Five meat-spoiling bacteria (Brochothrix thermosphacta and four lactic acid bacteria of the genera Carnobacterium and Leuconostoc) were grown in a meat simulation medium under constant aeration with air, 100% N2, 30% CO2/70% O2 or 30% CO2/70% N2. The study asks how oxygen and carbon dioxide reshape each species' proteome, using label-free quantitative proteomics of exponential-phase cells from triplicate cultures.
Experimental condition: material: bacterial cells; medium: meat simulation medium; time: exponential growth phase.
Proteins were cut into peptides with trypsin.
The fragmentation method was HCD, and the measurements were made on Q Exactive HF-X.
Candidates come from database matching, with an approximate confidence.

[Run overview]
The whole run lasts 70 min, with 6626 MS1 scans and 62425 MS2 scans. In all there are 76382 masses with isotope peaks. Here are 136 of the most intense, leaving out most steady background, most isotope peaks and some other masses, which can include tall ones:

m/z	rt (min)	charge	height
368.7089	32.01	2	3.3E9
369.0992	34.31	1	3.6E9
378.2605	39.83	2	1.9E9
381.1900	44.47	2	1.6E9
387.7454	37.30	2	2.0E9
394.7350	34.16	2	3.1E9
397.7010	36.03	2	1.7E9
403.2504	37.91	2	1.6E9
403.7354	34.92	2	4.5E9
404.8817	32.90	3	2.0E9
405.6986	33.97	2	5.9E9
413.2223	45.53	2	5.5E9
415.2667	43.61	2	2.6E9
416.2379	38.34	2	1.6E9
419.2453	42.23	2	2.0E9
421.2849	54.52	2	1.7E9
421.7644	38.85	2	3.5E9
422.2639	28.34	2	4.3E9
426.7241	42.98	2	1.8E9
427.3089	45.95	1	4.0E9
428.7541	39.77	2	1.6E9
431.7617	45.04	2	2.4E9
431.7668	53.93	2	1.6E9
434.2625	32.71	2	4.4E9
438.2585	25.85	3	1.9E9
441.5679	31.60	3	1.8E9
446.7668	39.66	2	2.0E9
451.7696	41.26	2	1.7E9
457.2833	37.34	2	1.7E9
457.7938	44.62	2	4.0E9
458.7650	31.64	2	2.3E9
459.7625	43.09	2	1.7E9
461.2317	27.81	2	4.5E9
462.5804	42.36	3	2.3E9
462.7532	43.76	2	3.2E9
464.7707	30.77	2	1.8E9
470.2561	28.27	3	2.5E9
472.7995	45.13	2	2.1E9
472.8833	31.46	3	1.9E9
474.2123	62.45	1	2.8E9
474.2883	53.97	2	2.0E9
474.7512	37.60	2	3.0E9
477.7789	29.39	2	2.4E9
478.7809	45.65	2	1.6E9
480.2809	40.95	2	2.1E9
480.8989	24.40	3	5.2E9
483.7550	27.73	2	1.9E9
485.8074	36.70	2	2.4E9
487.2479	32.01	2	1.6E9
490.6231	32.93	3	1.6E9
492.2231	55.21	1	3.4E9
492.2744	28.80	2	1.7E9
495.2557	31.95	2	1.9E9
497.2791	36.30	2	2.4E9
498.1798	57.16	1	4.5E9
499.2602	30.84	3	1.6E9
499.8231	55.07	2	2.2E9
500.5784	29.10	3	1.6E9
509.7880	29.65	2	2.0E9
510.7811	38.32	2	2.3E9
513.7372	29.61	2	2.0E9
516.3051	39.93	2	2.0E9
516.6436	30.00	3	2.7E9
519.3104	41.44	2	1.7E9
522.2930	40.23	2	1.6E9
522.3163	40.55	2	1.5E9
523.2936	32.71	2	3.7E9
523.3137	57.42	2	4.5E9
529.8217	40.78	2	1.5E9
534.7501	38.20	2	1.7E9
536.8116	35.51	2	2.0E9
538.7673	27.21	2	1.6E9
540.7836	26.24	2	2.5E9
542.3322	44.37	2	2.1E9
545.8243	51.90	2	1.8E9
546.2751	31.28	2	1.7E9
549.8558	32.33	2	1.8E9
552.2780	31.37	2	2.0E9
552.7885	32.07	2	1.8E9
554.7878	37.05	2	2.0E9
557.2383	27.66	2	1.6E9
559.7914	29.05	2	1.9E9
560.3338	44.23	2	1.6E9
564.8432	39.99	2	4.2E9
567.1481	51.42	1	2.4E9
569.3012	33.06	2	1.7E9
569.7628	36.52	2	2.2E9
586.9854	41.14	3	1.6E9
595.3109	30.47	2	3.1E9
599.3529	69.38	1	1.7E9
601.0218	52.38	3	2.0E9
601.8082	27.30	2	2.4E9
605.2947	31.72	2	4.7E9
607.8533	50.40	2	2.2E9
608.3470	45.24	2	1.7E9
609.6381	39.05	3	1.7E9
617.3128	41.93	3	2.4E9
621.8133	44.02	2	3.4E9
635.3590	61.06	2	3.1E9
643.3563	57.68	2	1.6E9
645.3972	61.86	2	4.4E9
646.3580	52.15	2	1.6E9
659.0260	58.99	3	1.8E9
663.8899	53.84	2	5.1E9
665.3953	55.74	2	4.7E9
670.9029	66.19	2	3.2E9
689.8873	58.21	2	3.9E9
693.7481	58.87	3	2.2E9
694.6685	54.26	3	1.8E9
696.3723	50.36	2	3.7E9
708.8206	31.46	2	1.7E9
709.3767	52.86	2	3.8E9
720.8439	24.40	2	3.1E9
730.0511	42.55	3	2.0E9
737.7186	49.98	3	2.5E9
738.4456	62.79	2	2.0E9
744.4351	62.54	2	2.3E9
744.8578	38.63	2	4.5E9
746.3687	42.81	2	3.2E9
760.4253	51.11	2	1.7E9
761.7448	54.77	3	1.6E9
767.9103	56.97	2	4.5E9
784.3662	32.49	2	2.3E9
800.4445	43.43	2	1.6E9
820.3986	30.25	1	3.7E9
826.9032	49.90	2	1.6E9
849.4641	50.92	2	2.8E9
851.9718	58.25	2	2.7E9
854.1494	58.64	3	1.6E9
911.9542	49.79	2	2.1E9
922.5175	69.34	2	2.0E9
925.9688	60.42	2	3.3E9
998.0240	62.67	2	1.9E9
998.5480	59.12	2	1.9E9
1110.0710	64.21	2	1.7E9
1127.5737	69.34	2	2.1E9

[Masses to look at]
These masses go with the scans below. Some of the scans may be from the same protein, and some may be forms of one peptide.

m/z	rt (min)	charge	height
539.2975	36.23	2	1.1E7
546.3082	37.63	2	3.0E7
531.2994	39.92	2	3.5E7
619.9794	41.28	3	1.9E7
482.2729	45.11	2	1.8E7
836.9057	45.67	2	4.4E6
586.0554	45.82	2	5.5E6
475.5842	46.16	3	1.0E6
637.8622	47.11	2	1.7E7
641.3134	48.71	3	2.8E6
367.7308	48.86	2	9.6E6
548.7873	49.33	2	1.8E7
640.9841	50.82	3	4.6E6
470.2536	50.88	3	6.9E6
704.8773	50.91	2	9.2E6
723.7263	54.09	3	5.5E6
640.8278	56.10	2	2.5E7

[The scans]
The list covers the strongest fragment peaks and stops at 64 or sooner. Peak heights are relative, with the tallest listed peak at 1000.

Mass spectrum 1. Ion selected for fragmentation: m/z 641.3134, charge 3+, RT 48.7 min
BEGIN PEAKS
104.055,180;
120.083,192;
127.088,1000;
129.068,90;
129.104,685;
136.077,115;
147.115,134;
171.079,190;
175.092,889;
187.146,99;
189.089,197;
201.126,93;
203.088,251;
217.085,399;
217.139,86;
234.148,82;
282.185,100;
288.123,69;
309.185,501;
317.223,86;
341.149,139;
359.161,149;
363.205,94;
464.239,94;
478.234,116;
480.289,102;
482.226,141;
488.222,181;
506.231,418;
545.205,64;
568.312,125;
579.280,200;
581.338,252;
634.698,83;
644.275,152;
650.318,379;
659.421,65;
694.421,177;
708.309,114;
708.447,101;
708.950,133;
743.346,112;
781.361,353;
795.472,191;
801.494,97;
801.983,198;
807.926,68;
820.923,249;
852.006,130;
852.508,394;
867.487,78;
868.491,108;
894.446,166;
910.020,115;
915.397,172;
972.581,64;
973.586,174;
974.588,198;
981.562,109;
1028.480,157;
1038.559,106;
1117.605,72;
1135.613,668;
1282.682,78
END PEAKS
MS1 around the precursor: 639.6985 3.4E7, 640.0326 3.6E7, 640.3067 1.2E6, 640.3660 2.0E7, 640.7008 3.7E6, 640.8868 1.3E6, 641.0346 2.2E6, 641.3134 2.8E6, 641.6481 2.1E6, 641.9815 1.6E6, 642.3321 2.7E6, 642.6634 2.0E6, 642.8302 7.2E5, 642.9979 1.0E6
Peptide: EHDYVVN[+0.9840]GILMATDSTR (confidence 0.98)
Peaks accounted for: 104.055 [M immonium]; 136.077 [Y immonium]; 288.123 [internal ATD]; 363.205 [y3]; 478.234 [y4]; 506.231 [b9-NH3^2]; 545.205 [b4]; 579.280 [y5]; 644.275 [b5]; 650.318 [y6]; 743.346 [b6]; 781.361 [y7]; 894.446 [y8]; 915.397 [b8]; 1028.480 [b9]

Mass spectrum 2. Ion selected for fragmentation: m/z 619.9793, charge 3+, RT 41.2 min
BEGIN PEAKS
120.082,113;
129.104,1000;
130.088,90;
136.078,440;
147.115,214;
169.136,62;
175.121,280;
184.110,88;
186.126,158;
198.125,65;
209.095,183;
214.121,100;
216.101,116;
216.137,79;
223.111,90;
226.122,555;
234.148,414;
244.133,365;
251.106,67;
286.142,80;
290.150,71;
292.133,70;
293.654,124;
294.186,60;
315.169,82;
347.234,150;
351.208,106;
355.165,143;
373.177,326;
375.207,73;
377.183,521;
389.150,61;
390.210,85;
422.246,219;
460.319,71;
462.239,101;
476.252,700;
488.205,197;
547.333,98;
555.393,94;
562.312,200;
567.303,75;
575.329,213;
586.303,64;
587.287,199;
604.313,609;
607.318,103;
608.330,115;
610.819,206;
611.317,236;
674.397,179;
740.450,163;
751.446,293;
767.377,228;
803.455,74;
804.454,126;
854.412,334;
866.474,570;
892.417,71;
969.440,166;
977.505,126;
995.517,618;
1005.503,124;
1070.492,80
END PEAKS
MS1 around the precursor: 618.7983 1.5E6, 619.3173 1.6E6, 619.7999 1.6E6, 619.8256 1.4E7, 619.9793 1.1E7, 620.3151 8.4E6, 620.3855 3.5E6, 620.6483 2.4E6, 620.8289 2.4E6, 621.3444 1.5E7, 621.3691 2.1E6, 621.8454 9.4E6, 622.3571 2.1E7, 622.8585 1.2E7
Peptide: GKEFIVNTDSYQVSDR (confidence 0.99)
Peaks accounted for: 120.082 [F immonium]; 136.078 [Y immonium]; 175.121 [y1]; 186.126 [b2]; 223.111 [b4-NH3^2]; 290.150 [y2]; 293.654 [y5-H2O^2]; 315.169 [b3]; 377.183 [y3]; 390.210 [internal EFI]; 462.239 [b4]; 476.252 [y4]; 547.333 [a5]; 575.329 [b5]; 586.303 [y5-H2O]; 587.287 [y5-NH3]; 604.313 [y5]; 674.397 [b6]; 767.377 [y6]; 854.412 [y7]; 969.440 [y8]; 1070.492 [y9]

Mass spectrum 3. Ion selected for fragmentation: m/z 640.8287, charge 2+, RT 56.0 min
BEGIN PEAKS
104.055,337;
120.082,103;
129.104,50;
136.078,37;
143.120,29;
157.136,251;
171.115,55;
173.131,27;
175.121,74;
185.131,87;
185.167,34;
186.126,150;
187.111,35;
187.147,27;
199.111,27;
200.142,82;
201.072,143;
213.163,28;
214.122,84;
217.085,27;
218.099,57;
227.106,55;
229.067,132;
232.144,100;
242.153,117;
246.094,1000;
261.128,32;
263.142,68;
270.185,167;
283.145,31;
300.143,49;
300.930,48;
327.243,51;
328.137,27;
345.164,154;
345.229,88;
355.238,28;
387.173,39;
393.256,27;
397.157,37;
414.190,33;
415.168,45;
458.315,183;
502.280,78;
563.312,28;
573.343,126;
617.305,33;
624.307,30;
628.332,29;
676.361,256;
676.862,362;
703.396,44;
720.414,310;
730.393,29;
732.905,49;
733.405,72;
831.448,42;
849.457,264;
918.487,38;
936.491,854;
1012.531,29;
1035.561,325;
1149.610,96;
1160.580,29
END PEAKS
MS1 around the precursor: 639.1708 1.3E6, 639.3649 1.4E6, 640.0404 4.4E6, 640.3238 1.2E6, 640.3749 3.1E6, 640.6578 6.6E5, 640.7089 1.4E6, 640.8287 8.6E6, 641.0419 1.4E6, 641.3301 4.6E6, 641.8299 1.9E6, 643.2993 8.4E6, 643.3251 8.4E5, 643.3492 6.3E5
Peptide: MNVSEFDILGR (confidence 0.99)
Peaks accounted for: 104.055 [M immonium]; 120.082 [F immonium]; 143.120 [internal LG-CO]; 171.115 [internal LG]; 175.121 [y1]; 186.126 [internal NV-CO]; 187.111 [internal VS]; 214.122 [internal NV]; 217.085 [internal SE]; 218.099 [a2]; 229.067 [b2-NH3]; 232.144 [y2]; 246.094 [b2]; 328.137 [b3-NH3]; 345.164 [b3]; 345.229 [y3]; 414.190 [b4-H2O]; 415.168 [b4-NH3]; 458.315 [y4]; 573.343 [y5]; 720.414 [y6]; 831.448 [y7-H2O]; 849.457 [y7]; 918.487 [y8-H2O]; 936.491 [y8]; 1035.561 [y9]; 1149.610 [y10]

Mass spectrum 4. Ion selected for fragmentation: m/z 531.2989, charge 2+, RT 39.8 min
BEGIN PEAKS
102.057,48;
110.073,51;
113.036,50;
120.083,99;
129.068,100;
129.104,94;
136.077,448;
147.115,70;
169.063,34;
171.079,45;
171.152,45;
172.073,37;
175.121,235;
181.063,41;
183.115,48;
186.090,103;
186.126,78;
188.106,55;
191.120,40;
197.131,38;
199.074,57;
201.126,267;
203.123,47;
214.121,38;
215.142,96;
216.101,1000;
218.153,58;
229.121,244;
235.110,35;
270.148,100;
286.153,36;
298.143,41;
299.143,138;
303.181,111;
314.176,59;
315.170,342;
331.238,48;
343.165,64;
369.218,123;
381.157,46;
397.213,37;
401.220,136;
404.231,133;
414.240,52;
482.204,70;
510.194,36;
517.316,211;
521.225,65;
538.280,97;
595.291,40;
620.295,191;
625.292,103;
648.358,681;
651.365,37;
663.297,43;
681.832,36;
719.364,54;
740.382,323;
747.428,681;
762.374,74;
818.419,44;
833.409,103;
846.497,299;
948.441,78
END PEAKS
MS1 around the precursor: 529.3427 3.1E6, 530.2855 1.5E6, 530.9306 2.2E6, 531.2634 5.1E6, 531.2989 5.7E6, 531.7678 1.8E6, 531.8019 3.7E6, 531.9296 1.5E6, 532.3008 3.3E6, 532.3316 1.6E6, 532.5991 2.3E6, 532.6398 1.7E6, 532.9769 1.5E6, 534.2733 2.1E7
Peptide: TNVVMLTQR (confidence 0.99)
Peaks accounted for: 175.121 [y1]; 186.126 [internal NV-CO]; 188.106 [a2]; 197.131 [internal LT-H2O]; 199.074 [b2-NH3]; 214.121 [internal NV]; 215.142 [internal LT]; 216.101 [b2]; 286.153 [y2-NH3]; 298.143 [b3-NH3]; 303.181 [y2]; 315.170 [b3]; 397.213 [b4-NH3]; 404.231 [y3]; 414.240 [b4]; 517.316 [y4]; 648.358 [y5]; 747.428 [y6]; 846.497 [y7]

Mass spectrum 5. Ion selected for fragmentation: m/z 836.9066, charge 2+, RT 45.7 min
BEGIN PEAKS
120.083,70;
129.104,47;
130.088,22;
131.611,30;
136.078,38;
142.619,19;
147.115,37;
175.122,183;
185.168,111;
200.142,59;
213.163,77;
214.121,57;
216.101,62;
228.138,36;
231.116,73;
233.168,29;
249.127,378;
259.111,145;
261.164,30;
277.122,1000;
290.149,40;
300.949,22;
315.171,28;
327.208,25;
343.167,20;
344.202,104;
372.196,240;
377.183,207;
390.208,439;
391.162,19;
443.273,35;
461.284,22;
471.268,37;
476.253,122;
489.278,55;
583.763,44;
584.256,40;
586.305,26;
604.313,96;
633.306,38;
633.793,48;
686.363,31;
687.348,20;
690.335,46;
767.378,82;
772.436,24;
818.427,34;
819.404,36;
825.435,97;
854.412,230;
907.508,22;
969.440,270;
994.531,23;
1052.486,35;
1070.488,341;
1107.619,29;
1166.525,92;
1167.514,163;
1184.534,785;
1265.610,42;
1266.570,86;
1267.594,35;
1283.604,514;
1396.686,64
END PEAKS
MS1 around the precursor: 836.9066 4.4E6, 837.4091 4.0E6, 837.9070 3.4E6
Relative to scan 2, the neutral mass is about 185.12 Da lighter. Recurring here: scan 2's y2, y3, y4, y5, y6, y7, y8 and y9. Shifted by that mass: scan 2's b4 to 277.122 (b2 here), b5 to 390.208 (b3 here), b6 to 489.278 (b4 here).
Peptide: EFIVNTDSYQVSDR (confidence 0.99)
Peaks accounted for: 120.083 [F immonium]; 136.078 [Y immonium]; 175.122 [y1]; 185.168 [internal IV-CO]; 200.142 [internal QV-CO]; 213.163 [internal IV]; 214.121 [internal VN]; 216.101 [internal NT]; 228.138 [internal QV]; 233.168 [internal FI-CO]; 249.127 [a2]; 259.111 [b2-H2O]; 261.164 [internal FI]; 277.122 [b2]; 290.149 [y2]; 315.171 [internal VNT]; 327.208 [internal IVN]; 372.196 [b3-H2O]; 377.183 [y3]; 390.208 [b3]; 461.284 [a4]; 471.268 [b4-H2O]; 476.253 [y4]; 489.278 [b4]; 583.763 [y10-H2O^2]; 584.256 [y10-NH3^2]; 586.305 [y5-H2O]; 604.313 [y5]; 633.306 [y11-H2O^2]; 633.793 [y11-NH3^2]; 686.363 [b6-H2O]; 687.348 [b6-NH3]; 690.335 [y12-NH3^2]; 767.378 [y6]; 819.404 [b7]; 854.412 [y7]; 969.440 [y8]; 1070.488 [y9]; 1166.525 [y10-H2O]; 1167.514 [y10-NH3]; 1184.534 [y10]; 1266.570 [y11-NH3]; 1283.604 [y11]; 1396.686 [y12]

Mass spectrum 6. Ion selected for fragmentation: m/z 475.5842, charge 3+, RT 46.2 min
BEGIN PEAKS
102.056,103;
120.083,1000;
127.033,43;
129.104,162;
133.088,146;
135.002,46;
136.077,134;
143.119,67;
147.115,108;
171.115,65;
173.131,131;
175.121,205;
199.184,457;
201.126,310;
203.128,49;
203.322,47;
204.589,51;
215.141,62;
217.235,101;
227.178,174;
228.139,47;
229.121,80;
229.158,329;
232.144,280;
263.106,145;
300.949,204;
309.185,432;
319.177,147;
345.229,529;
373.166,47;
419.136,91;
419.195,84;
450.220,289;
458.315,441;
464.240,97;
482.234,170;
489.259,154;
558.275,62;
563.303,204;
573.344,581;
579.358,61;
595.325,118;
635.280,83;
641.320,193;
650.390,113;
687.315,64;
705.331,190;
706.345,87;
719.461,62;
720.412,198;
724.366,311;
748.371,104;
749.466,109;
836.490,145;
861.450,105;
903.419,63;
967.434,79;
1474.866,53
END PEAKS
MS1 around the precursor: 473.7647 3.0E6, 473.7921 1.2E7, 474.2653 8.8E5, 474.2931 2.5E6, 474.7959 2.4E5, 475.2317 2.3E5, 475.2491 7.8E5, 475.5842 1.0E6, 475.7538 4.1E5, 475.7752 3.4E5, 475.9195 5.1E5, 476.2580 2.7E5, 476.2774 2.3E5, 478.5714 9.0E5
Against scan 3, the neutral mass is about 144.09 Da heavier. Shared peaks include scan 3's y1, y2, y3, y4, y5 and y6. Moved by the same mass: that scan's b3 to 489.259 (b4 here).
Peptide: KM[+15.9949]NVSEFDILGR (confidence 0.99)
Peaks accounted for: 102.056 [E immonium]; 120.083 [F immonium]; 175.121 [y1]; 232.144 [y2]; 345.229 [y3]; 458.315 [y4]; 489.259 [b4]; 558.275 [b5-H2O]; 573.344 [y5]; 687.315 [b6-H2O]; 705.331 [b6]; 720.412 [y6]; 967.434 [b8]

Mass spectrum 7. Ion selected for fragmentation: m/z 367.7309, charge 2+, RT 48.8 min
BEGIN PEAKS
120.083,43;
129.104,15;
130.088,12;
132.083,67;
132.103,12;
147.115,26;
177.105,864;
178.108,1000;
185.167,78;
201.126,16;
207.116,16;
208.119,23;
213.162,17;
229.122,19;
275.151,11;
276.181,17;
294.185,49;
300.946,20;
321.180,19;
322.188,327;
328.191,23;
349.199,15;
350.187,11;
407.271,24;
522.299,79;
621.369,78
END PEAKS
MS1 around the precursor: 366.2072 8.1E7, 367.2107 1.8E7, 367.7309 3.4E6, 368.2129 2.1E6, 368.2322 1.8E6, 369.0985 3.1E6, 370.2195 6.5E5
Peptide: unassigned

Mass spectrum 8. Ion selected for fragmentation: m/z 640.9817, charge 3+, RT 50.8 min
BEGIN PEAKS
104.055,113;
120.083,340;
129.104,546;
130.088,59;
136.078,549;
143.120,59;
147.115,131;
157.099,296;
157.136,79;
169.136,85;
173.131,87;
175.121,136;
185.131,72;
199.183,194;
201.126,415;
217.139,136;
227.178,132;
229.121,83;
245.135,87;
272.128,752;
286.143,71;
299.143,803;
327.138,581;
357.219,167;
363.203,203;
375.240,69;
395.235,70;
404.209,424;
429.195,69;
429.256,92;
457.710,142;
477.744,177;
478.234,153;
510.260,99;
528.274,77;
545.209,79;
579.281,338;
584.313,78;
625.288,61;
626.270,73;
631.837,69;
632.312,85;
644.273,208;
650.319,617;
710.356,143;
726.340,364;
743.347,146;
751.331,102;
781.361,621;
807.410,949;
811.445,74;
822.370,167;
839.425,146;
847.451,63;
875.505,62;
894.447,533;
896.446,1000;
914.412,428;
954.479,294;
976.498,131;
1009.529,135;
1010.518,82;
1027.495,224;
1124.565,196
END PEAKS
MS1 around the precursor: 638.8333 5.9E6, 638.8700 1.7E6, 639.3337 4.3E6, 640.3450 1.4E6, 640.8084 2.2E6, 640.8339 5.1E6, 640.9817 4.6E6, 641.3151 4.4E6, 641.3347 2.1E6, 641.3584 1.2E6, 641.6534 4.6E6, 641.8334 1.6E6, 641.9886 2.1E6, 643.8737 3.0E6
Relative to scan 1, the neutral mass is about 1.00 Da lighter. Shared peaks include that scan's b5, b6, y3, y4, y5, y6, y7 and y8. Moved by the same mass: scan 1's b8 to 914.412, b9 to 1027.495.
Peptide: EHDYVVNGILMATDSTR (confidence 0.99)
Peaks accounted for: 104.055 [M immonium]; 136.078 [Y immonium]; 175.121 [y1]; 363.203 [y3]; 429.195 [b7^2]; 429.256 [internal ILMA]; 457.710 [b8^2]; 478.234 [y4]; 545.209 [b4]; 579.281 [y5]; 626.270 [b5-H2O]; 632.312 [y6-H2O]; 644.273 [b5]; 650.319 [y6]; 743.347 [b6]; 781.361 [y7]; 894.447 [y8]; 896.446 [y16^2]; 914.412 [b8]; 1027.495 [b9]
Probable co-eluting peptide: GVDIGITDDFTK, 2+, precursor 640.83. Ions: 147.115 [y1]; 157.099 [b2]; 272.128 [b3]; 395.235 [y3]; 510.260 [y4]; 625.288 [y5]; 726.340 [y6]; 839.425 [y7]; 1009.529 [y9]; 1124.565 [y10]

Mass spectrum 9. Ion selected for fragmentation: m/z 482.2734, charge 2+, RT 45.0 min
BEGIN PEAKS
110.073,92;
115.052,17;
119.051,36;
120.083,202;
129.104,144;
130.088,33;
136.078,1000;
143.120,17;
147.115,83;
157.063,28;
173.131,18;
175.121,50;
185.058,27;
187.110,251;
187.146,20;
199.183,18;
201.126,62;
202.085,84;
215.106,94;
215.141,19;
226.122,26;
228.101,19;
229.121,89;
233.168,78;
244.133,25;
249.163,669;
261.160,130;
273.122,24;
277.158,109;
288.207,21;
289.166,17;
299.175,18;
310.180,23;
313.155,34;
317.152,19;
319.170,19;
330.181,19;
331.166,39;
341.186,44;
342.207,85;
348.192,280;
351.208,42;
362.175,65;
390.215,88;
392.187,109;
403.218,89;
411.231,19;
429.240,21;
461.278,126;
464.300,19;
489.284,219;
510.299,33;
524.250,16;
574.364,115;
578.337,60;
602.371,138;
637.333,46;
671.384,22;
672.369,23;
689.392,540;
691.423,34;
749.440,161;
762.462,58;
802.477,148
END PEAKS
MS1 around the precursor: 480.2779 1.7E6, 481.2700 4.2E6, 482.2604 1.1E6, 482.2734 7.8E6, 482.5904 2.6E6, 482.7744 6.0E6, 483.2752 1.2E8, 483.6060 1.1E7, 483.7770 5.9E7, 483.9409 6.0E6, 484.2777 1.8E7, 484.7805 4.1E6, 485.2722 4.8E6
Peptide: DVFLVTNR (confidence 0.99)
Peaks accounted for: 120.083 [F immonium]; 175.121 [y1]; 187.110 [a2]; 215.106 [b2]; 289.166 [y2]; 362.175 [b3]; 390.215 [y3]; 489.284 [y4]; 602.371 [y5]; 749.440 [y6]

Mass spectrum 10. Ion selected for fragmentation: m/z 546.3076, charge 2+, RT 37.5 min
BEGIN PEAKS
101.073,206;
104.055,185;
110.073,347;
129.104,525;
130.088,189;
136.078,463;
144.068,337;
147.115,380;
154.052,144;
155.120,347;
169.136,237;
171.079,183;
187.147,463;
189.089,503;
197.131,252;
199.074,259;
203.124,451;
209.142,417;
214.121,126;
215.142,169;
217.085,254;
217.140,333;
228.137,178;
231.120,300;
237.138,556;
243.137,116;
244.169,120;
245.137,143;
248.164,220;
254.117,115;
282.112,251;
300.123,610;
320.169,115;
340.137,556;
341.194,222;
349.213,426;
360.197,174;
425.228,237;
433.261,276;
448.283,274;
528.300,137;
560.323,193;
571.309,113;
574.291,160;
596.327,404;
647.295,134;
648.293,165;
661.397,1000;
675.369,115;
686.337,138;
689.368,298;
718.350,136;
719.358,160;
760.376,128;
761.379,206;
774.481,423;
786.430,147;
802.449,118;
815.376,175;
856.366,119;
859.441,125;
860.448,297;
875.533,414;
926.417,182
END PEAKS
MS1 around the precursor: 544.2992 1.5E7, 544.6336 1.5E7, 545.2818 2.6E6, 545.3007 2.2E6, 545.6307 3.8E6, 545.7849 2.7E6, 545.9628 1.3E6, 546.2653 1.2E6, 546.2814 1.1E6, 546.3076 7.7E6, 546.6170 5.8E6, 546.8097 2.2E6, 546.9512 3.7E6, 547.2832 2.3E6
Peptide: DTTINVVTTK (confidence 0.99)
Peaks accounted for: 129.104 [y1-H2O]; 130.088 [y1-NH3]; 147.115 [y1]; 189.089 [a2]; 199.074 [b2-H2O]; 217.085 [b2]; 248.164 [y2]; 300.123 [b3-H2O]; 349.213 [y3]; 448.283 [y4]; 661.397 [y6]; 774.481 [y7]; 875.533 [y8]
Probable co-eluting peptide: HVPVYVQEDMVGHK, 3+, precursor 546.62. Ions: 237.138 [b2]; 433.261 [b4]; 571.309 [y5]; 596.327 [b5]; 686.337 [y6]

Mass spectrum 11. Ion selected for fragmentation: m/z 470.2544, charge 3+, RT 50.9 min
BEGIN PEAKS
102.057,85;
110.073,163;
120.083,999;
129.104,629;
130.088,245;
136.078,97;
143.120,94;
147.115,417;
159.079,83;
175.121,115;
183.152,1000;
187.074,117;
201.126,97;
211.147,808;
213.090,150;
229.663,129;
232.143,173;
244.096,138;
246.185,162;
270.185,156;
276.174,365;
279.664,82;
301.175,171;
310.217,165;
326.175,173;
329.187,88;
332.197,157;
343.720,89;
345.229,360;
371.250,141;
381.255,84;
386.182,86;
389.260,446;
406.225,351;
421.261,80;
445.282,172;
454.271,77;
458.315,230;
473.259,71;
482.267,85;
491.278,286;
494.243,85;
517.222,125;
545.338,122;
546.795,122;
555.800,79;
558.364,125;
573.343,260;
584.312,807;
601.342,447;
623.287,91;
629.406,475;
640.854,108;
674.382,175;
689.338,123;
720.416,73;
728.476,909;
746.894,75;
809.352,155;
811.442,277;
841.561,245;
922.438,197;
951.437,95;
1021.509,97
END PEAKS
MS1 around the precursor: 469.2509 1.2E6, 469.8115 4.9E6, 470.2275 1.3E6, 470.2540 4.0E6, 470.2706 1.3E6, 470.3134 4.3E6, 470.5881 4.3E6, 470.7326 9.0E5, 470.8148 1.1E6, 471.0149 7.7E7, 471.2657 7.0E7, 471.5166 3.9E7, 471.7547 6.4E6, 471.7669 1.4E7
Compared with scan 6, the neutral mass is about 15.99 Da lighter. Shared peaks include scan 6's y1, y2, y3, y4, y5 and y6. Shifted by that mass: scan 6's b4 to 473.259, b6 to 689.338, b8 to 951.437.
Peptide: KMNVSEFDILGR (confidence 0.99)
Peaks accounted for: 102.057 [E immonium]; 120.083 [F immonium]; 175.121 [y1]; 229.663 [y4^2]; 232.143 [y2]; 345.229 [y3]; 458.315 [y4]; 473.259 [b4]; 573.343 [y5]; 689.338 [b6]; 720.416 [y6]; 951.437 [b8]
Probable co-eluting peptide: FKLPDIGEGIHEGEIVK, 4+, precursor 471.02. Ions: 147.115 [y1]; 246.185 [y2]; 276.174 [b2]; 389.260 [b3]; 545.338 [y5]; 601.342 [b5]; 674.382 [y6]; 811.442 [y7]

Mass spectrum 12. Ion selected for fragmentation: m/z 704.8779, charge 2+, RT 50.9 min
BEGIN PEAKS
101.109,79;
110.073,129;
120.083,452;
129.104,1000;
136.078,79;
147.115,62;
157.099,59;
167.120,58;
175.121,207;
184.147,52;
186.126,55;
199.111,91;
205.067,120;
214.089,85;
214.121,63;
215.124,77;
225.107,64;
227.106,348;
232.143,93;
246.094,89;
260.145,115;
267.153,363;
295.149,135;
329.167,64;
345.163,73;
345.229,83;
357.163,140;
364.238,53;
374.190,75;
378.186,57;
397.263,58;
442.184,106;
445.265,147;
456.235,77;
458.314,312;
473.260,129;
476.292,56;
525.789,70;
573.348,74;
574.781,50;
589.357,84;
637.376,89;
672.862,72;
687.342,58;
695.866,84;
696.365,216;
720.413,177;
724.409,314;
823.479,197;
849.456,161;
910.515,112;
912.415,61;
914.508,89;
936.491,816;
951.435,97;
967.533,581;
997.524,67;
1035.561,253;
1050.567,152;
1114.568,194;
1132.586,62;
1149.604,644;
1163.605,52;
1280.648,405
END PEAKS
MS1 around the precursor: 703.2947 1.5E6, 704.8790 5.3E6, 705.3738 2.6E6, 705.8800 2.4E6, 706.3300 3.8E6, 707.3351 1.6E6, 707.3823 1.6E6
The same neutral mass as scan 11, at another charge and at about the same time. Recurring here: that scan's b4, b8, y1, y2, y3, y4, y5 and y6.
Peptide: KMNVSEFDILGR (confidence 0.99)
Peaks accounted for: 101.109 [a1]; 120.083 [F immonium]; 175.121 [y1]; 186.126 [internal NV-CO]; 214.121 [internal NV]; 232.143 [y2]; 246.094 [internal MN]; 260.145 [b2]; 345.163 [internal MNV]; 345.229 [y3]; 357.163 [b3-NH3]; 374.190 [b3]; 445.265 [a4]; 456.235 [b4-NH3]; 458.314 [y4]; 473.260 [b4]; 573.348 [y5]; 695.866 [prec-H2O^2]; 696.365 [prec-NH3^2]; 720.413 [y6]; 849.456 [y7]; 936.491 [y8]; 951.435 [b8]; 1035.561 [y9]; 1132.586 [y10-NH3]; 1149.604 [y10]; 1280.648 [y11]

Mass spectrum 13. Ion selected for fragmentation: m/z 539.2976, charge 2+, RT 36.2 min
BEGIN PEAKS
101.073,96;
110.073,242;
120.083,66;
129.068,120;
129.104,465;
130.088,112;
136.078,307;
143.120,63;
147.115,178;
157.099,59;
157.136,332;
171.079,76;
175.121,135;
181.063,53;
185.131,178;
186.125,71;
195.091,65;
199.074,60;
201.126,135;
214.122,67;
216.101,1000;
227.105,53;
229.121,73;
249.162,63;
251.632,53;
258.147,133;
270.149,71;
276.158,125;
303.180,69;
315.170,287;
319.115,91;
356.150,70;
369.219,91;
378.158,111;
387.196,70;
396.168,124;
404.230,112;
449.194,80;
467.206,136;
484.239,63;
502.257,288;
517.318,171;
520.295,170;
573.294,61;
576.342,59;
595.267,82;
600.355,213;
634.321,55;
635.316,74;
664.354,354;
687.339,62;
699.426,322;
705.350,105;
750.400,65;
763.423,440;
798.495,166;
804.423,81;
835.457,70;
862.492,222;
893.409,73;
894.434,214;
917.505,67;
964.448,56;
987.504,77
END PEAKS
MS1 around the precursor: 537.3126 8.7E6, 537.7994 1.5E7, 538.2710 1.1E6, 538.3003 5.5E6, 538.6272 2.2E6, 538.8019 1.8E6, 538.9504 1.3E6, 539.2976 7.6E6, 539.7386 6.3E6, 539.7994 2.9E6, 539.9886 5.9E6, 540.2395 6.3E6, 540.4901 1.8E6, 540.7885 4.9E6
Compared with scan 4, this peptide measures about 16.00 Da heavier. The peaks in common include that scan's b2, b3, y1, y2, y3 and y4. Moved by the same mass: that scan's y5 to 664.354, y6 to 763.423, y7 to 862.492.
Peptide: TNVVM[+15.9949]LTQR (confidence 0.99)
Peaks accounted for: 101.073 [Q immonium]; 175.121 [y1]; 199.074 [b2-NH3]; 216.101 [b2]; 303.180 [y2]; 315.170 [b3]; 404.230 [y3]; 517.318 [y4]; 600.355 [y5-CH4SO]; 664.354 [y5]; 699.426 [y6-CH4SO]; 763.423 [y6]; 798.495 [y7-CH4SO]; 862.492 [y7]

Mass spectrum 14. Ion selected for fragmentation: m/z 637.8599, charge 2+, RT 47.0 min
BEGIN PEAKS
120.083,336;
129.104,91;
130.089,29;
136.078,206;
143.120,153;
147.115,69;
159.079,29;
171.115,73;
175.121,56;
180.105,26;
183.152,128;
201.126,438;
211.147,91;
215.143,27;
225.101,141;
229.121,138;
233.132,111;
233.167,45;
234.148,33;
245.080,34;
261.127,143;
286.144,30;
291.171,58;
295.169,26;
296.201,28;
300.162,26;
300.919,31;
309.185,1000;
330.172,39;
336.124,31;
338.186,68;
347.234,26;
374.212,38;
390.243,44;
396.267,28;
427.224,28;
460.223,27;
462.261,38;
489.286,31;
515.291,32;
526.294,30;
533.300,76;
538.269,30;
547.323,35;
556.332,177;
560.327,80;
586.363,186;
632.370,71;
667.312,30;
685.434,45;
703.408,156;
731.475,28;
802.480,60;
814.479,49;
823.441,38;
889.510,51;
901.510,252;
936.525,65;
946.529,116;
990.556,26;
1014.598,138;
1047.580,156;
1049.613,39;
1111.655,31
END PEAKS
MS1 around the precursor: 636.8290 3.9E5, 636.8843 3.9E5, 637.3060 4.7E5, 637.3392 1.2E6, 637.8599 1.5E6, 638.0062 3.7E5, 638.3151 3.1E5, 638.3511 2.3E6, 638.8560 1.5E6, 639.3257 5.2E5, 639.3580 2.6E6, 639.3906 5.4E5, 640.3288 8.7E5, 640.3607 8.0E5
Peptide: YPLSEVPVVGSK (confidence 0.99)
Peaks accounted for: 129.104 [y1-H2O]; 130.089 [y1-NH3]; 136.078 [Y immonium]; 147.115 [y1]; 233.132 [a2]; 234.148 [y2]; 261.127 [b2]; 291.171 [y3]; 296.201 [internal VPV]; 330.172 [internal LSE]; 374.212 [b3]; 390.243 [y4]; 427.224 [internal PLSE]; 526.294 [internal PLSEV]; 547.323 [y11-H2O^2]; 556.332 [y11^2]; 586.363 [y6]; 685.434 [y7]; 814.479 [y8]; 901.510 [y9]; 1014.598 [y10]; 1111.655 [y11]

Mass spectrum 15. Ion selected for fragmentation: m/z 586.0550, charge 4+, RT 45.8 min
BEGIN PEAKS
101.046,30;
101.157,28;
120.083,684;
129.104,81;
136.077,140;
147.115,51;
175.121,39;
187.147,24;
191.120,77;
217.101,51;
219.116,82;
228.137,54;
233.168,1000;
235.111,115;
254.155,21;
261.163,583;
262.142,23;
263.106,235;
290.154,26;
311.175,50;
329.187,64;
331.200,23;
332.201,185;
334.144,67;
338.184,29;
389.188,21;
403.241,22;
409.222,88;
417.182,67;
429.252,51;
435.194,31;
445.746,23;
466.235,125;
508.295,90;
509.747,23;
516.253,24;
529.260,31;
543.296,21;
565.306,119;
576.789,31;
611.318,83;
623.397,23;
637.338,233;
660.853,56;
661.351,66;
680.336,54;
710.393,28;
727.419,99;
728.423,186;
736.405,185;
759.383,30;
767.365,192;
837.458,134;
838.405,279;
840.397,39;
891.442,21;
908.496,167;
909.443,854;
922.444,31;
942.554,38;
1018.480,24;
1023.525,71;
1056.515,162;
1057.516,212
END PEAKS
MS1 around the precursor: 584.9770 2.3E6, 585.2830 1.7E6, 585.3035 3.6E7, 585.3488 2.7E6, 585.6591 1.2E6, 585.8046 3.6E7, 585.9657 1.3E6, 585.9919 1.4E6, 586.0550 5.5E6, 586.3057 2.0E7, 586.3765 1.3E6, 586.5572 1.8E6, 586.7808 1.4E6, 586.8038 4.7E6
Peptide: LKQEDDHLIEVVYSENPANK (confidence 0.90)
Peaks accounted for: 129.104 [y1-H2O]; 136.077 [Y immonium]; 147.115 [y1]; 261.163 [y2]; 332.201 [y3]; 429.252 [y4]; 543.296 [y5]; 611.318 [b10^2]; 660.853 [b11^2]; 661.351 [b11^2 13C]; 710.393 [b12^2]; 891.442 [b15-NH3^2]; 922.444 [y8]
Probable co-eluting peptide: FDATVEVAYR, 2+, precursor 585.80. Ions: 175.121 [y1]; 263.106 [b2]; 334.144 [b3]; 338.184 [y2]; 435.194 [b4]; 508.295 [y4]; 637.338 [y5]; 736.405 [y6]; 837.458 [y7]; 908.496 [y8]; 1023.525 [y9]

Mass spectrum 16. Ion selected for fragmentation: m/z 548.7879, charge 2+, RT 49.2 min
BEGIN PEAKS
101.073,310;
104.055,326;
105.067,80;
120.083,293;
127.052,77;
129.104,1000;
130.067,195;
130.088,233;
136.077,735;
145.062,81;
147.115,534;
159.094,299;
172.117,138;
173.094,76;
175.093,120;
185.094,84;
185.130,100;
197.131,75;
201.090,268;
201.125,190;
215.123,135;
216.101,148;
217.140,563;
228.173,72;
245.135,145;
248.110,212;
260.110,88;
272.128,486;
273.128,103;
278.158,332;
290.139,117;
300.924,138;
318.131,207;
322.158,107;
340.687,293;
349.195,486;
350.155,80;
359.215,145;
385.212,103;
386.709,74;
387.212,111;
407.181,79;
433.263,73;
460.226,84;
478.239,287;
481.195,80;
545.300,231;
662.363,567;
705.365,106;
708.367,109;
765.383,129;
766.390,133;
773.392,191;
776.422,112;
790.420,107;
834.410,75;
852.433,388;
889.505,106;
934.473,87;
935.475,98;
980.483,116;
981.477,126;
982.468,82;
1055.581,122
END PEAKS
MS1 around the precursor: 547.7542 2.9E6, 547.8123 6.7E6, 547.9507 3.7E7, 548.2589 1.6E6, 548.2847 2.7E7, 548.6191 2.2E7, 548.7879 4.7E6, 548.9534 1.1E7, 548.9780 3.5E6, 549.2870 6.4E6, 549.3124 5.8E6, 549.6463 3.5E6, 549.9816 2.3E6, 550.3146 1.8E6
Peptide: MIFMQAVEK (confidence 0.90)
Peaks accounted for: 104.055 [M immonium]; 120.083 [F immonium]; 130.088 [y1-NH3]; 147.115 [y1]; 215.123 [y4-NH3^2]; 217.140 [a2]; 245.135 [b2]; 705.365 [y6]; 834.410 [y7-H2O]; 852.433 [y7]

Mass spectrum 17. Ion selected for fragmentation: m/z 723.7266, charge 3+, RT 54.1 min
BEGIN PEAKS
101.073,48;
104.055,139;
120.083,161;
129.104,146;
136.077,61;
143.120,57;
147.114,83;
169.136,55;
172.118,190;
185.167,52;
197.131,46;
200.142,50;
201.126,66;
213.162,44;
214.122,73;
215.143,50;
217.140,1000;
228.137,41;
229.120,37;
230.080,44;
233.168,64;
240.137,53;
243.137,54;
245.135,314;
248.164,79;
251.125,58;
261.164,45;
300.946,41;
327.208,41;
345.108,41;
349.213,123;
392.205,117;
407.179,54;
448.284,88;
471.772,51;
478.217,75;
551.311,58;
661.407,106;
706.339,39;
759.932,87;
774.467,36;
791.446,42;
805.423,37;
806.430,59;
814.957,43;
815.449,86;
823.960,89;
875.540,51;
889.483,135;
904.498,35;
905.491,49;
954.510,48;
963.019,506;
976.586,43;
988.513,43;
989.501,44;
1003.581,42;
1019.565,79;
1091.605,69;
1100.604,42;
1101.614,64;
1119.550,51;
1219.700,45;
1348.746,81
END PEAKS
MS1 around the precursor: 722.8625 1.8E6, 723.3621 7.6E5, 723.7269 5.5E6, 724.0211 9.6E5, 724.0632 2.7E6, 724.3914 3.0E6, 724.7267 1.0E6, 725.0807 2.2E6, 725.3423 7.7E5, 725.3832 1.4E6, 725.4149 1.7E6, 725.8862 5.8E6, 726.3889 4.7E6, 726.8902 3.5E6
Against scan 10, this peptide measures about 1077.56 Da heavier. Recurring here: scan 10's y1, y2, y3, y4 and y8.
Peptide: MIFMQAVEKDTTINVVTTK (confidence 0.99)
Peaks accounted for: 101.073 [Q immonium]; 104.055 [M immonium]; 120.083 [F immonium]; 129.104 [y1-H2O]; 147.114 [y1]; 197.131 [internal TI-H2O]; 200.142 [internal IN-CO]; 201.126 [internal VT]; 214.122 [internal NV]; 215.143 [internal TI]; 217.140 [a2]; 228.137 [internal IN]; 229.120 [internal VE]; 233.168 [internal IF-CO]; 245.135 [b2]; 248.164 [y2]; 261.164 [internal IF]; 327.208 [internal INV]; 349.213 [y3]; 392.205 [b3]; 407.179 [internal FMQ]; 448.284 [y4]; 478.217 [internal FMQA]; 759.932 [y14^2]; 814.957 [y15-H2O^2]; 815.449 [y15-NH3^2]; 823.960 [y15^2]; 875.540 [y8]; 889.483 [y16^2]; 954.510 [y17-NH3^2]; 963.019 [y17^2]; 976.586 [y9]; 1019.565 [y18^2]; 1091.605 [y10]; 1219.700 [y11]; 1348.746 [y12]

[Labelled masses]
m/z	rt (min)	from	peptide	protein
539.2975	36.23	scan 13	TNVVM[+15.9949]LTQR	parC
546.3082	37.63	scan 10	DTTINVVTTK	parC
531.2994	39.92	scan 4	TNVVMLTQR	parC
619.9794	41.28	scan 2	GKEFIVNTDSYQVSDR	parC
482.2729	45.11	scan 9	DVFLVTNR	parC
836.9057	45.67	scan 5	EFIVNTDSYQVSDR	parC
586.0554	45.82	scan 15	LKQEDDHLIEVVYSENPANK	parC
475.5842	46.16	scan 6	KM[+15.9949]NVSEFDILGR	parC
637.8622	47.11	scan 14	YPLSEVPVVGSK	parC
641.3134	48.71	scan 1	EHDYVVN[+0.9840]GILMATDSTR	parC
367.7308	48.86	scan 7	unknown	-
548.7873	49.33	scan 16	MIFMQAVEK	parC
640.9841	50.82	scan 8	EHDYVVNGILMATDSTR	parC
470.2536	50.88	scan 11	KMNVSEFDILGR	parC
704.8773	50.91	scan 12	KMNVSEFDILGR	parC
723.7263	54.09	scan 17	MIFMQAVEKDTTINVVTTK	parC
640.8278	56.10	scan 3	MNVSEFDILGR	parC

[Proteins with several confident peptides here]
- Scans 1, 2, 3, 4, 5, 6, 8, 9, 10, 11, 12, 13, 14, 15, 16 and 17: 12 peptides of DNA topoisomerase 4 subunit A (parC, A0AAW9JUK9). These scans cover residues 640-667, 673-684, 695-720, 725-736 and 754-788 of its 823 residues.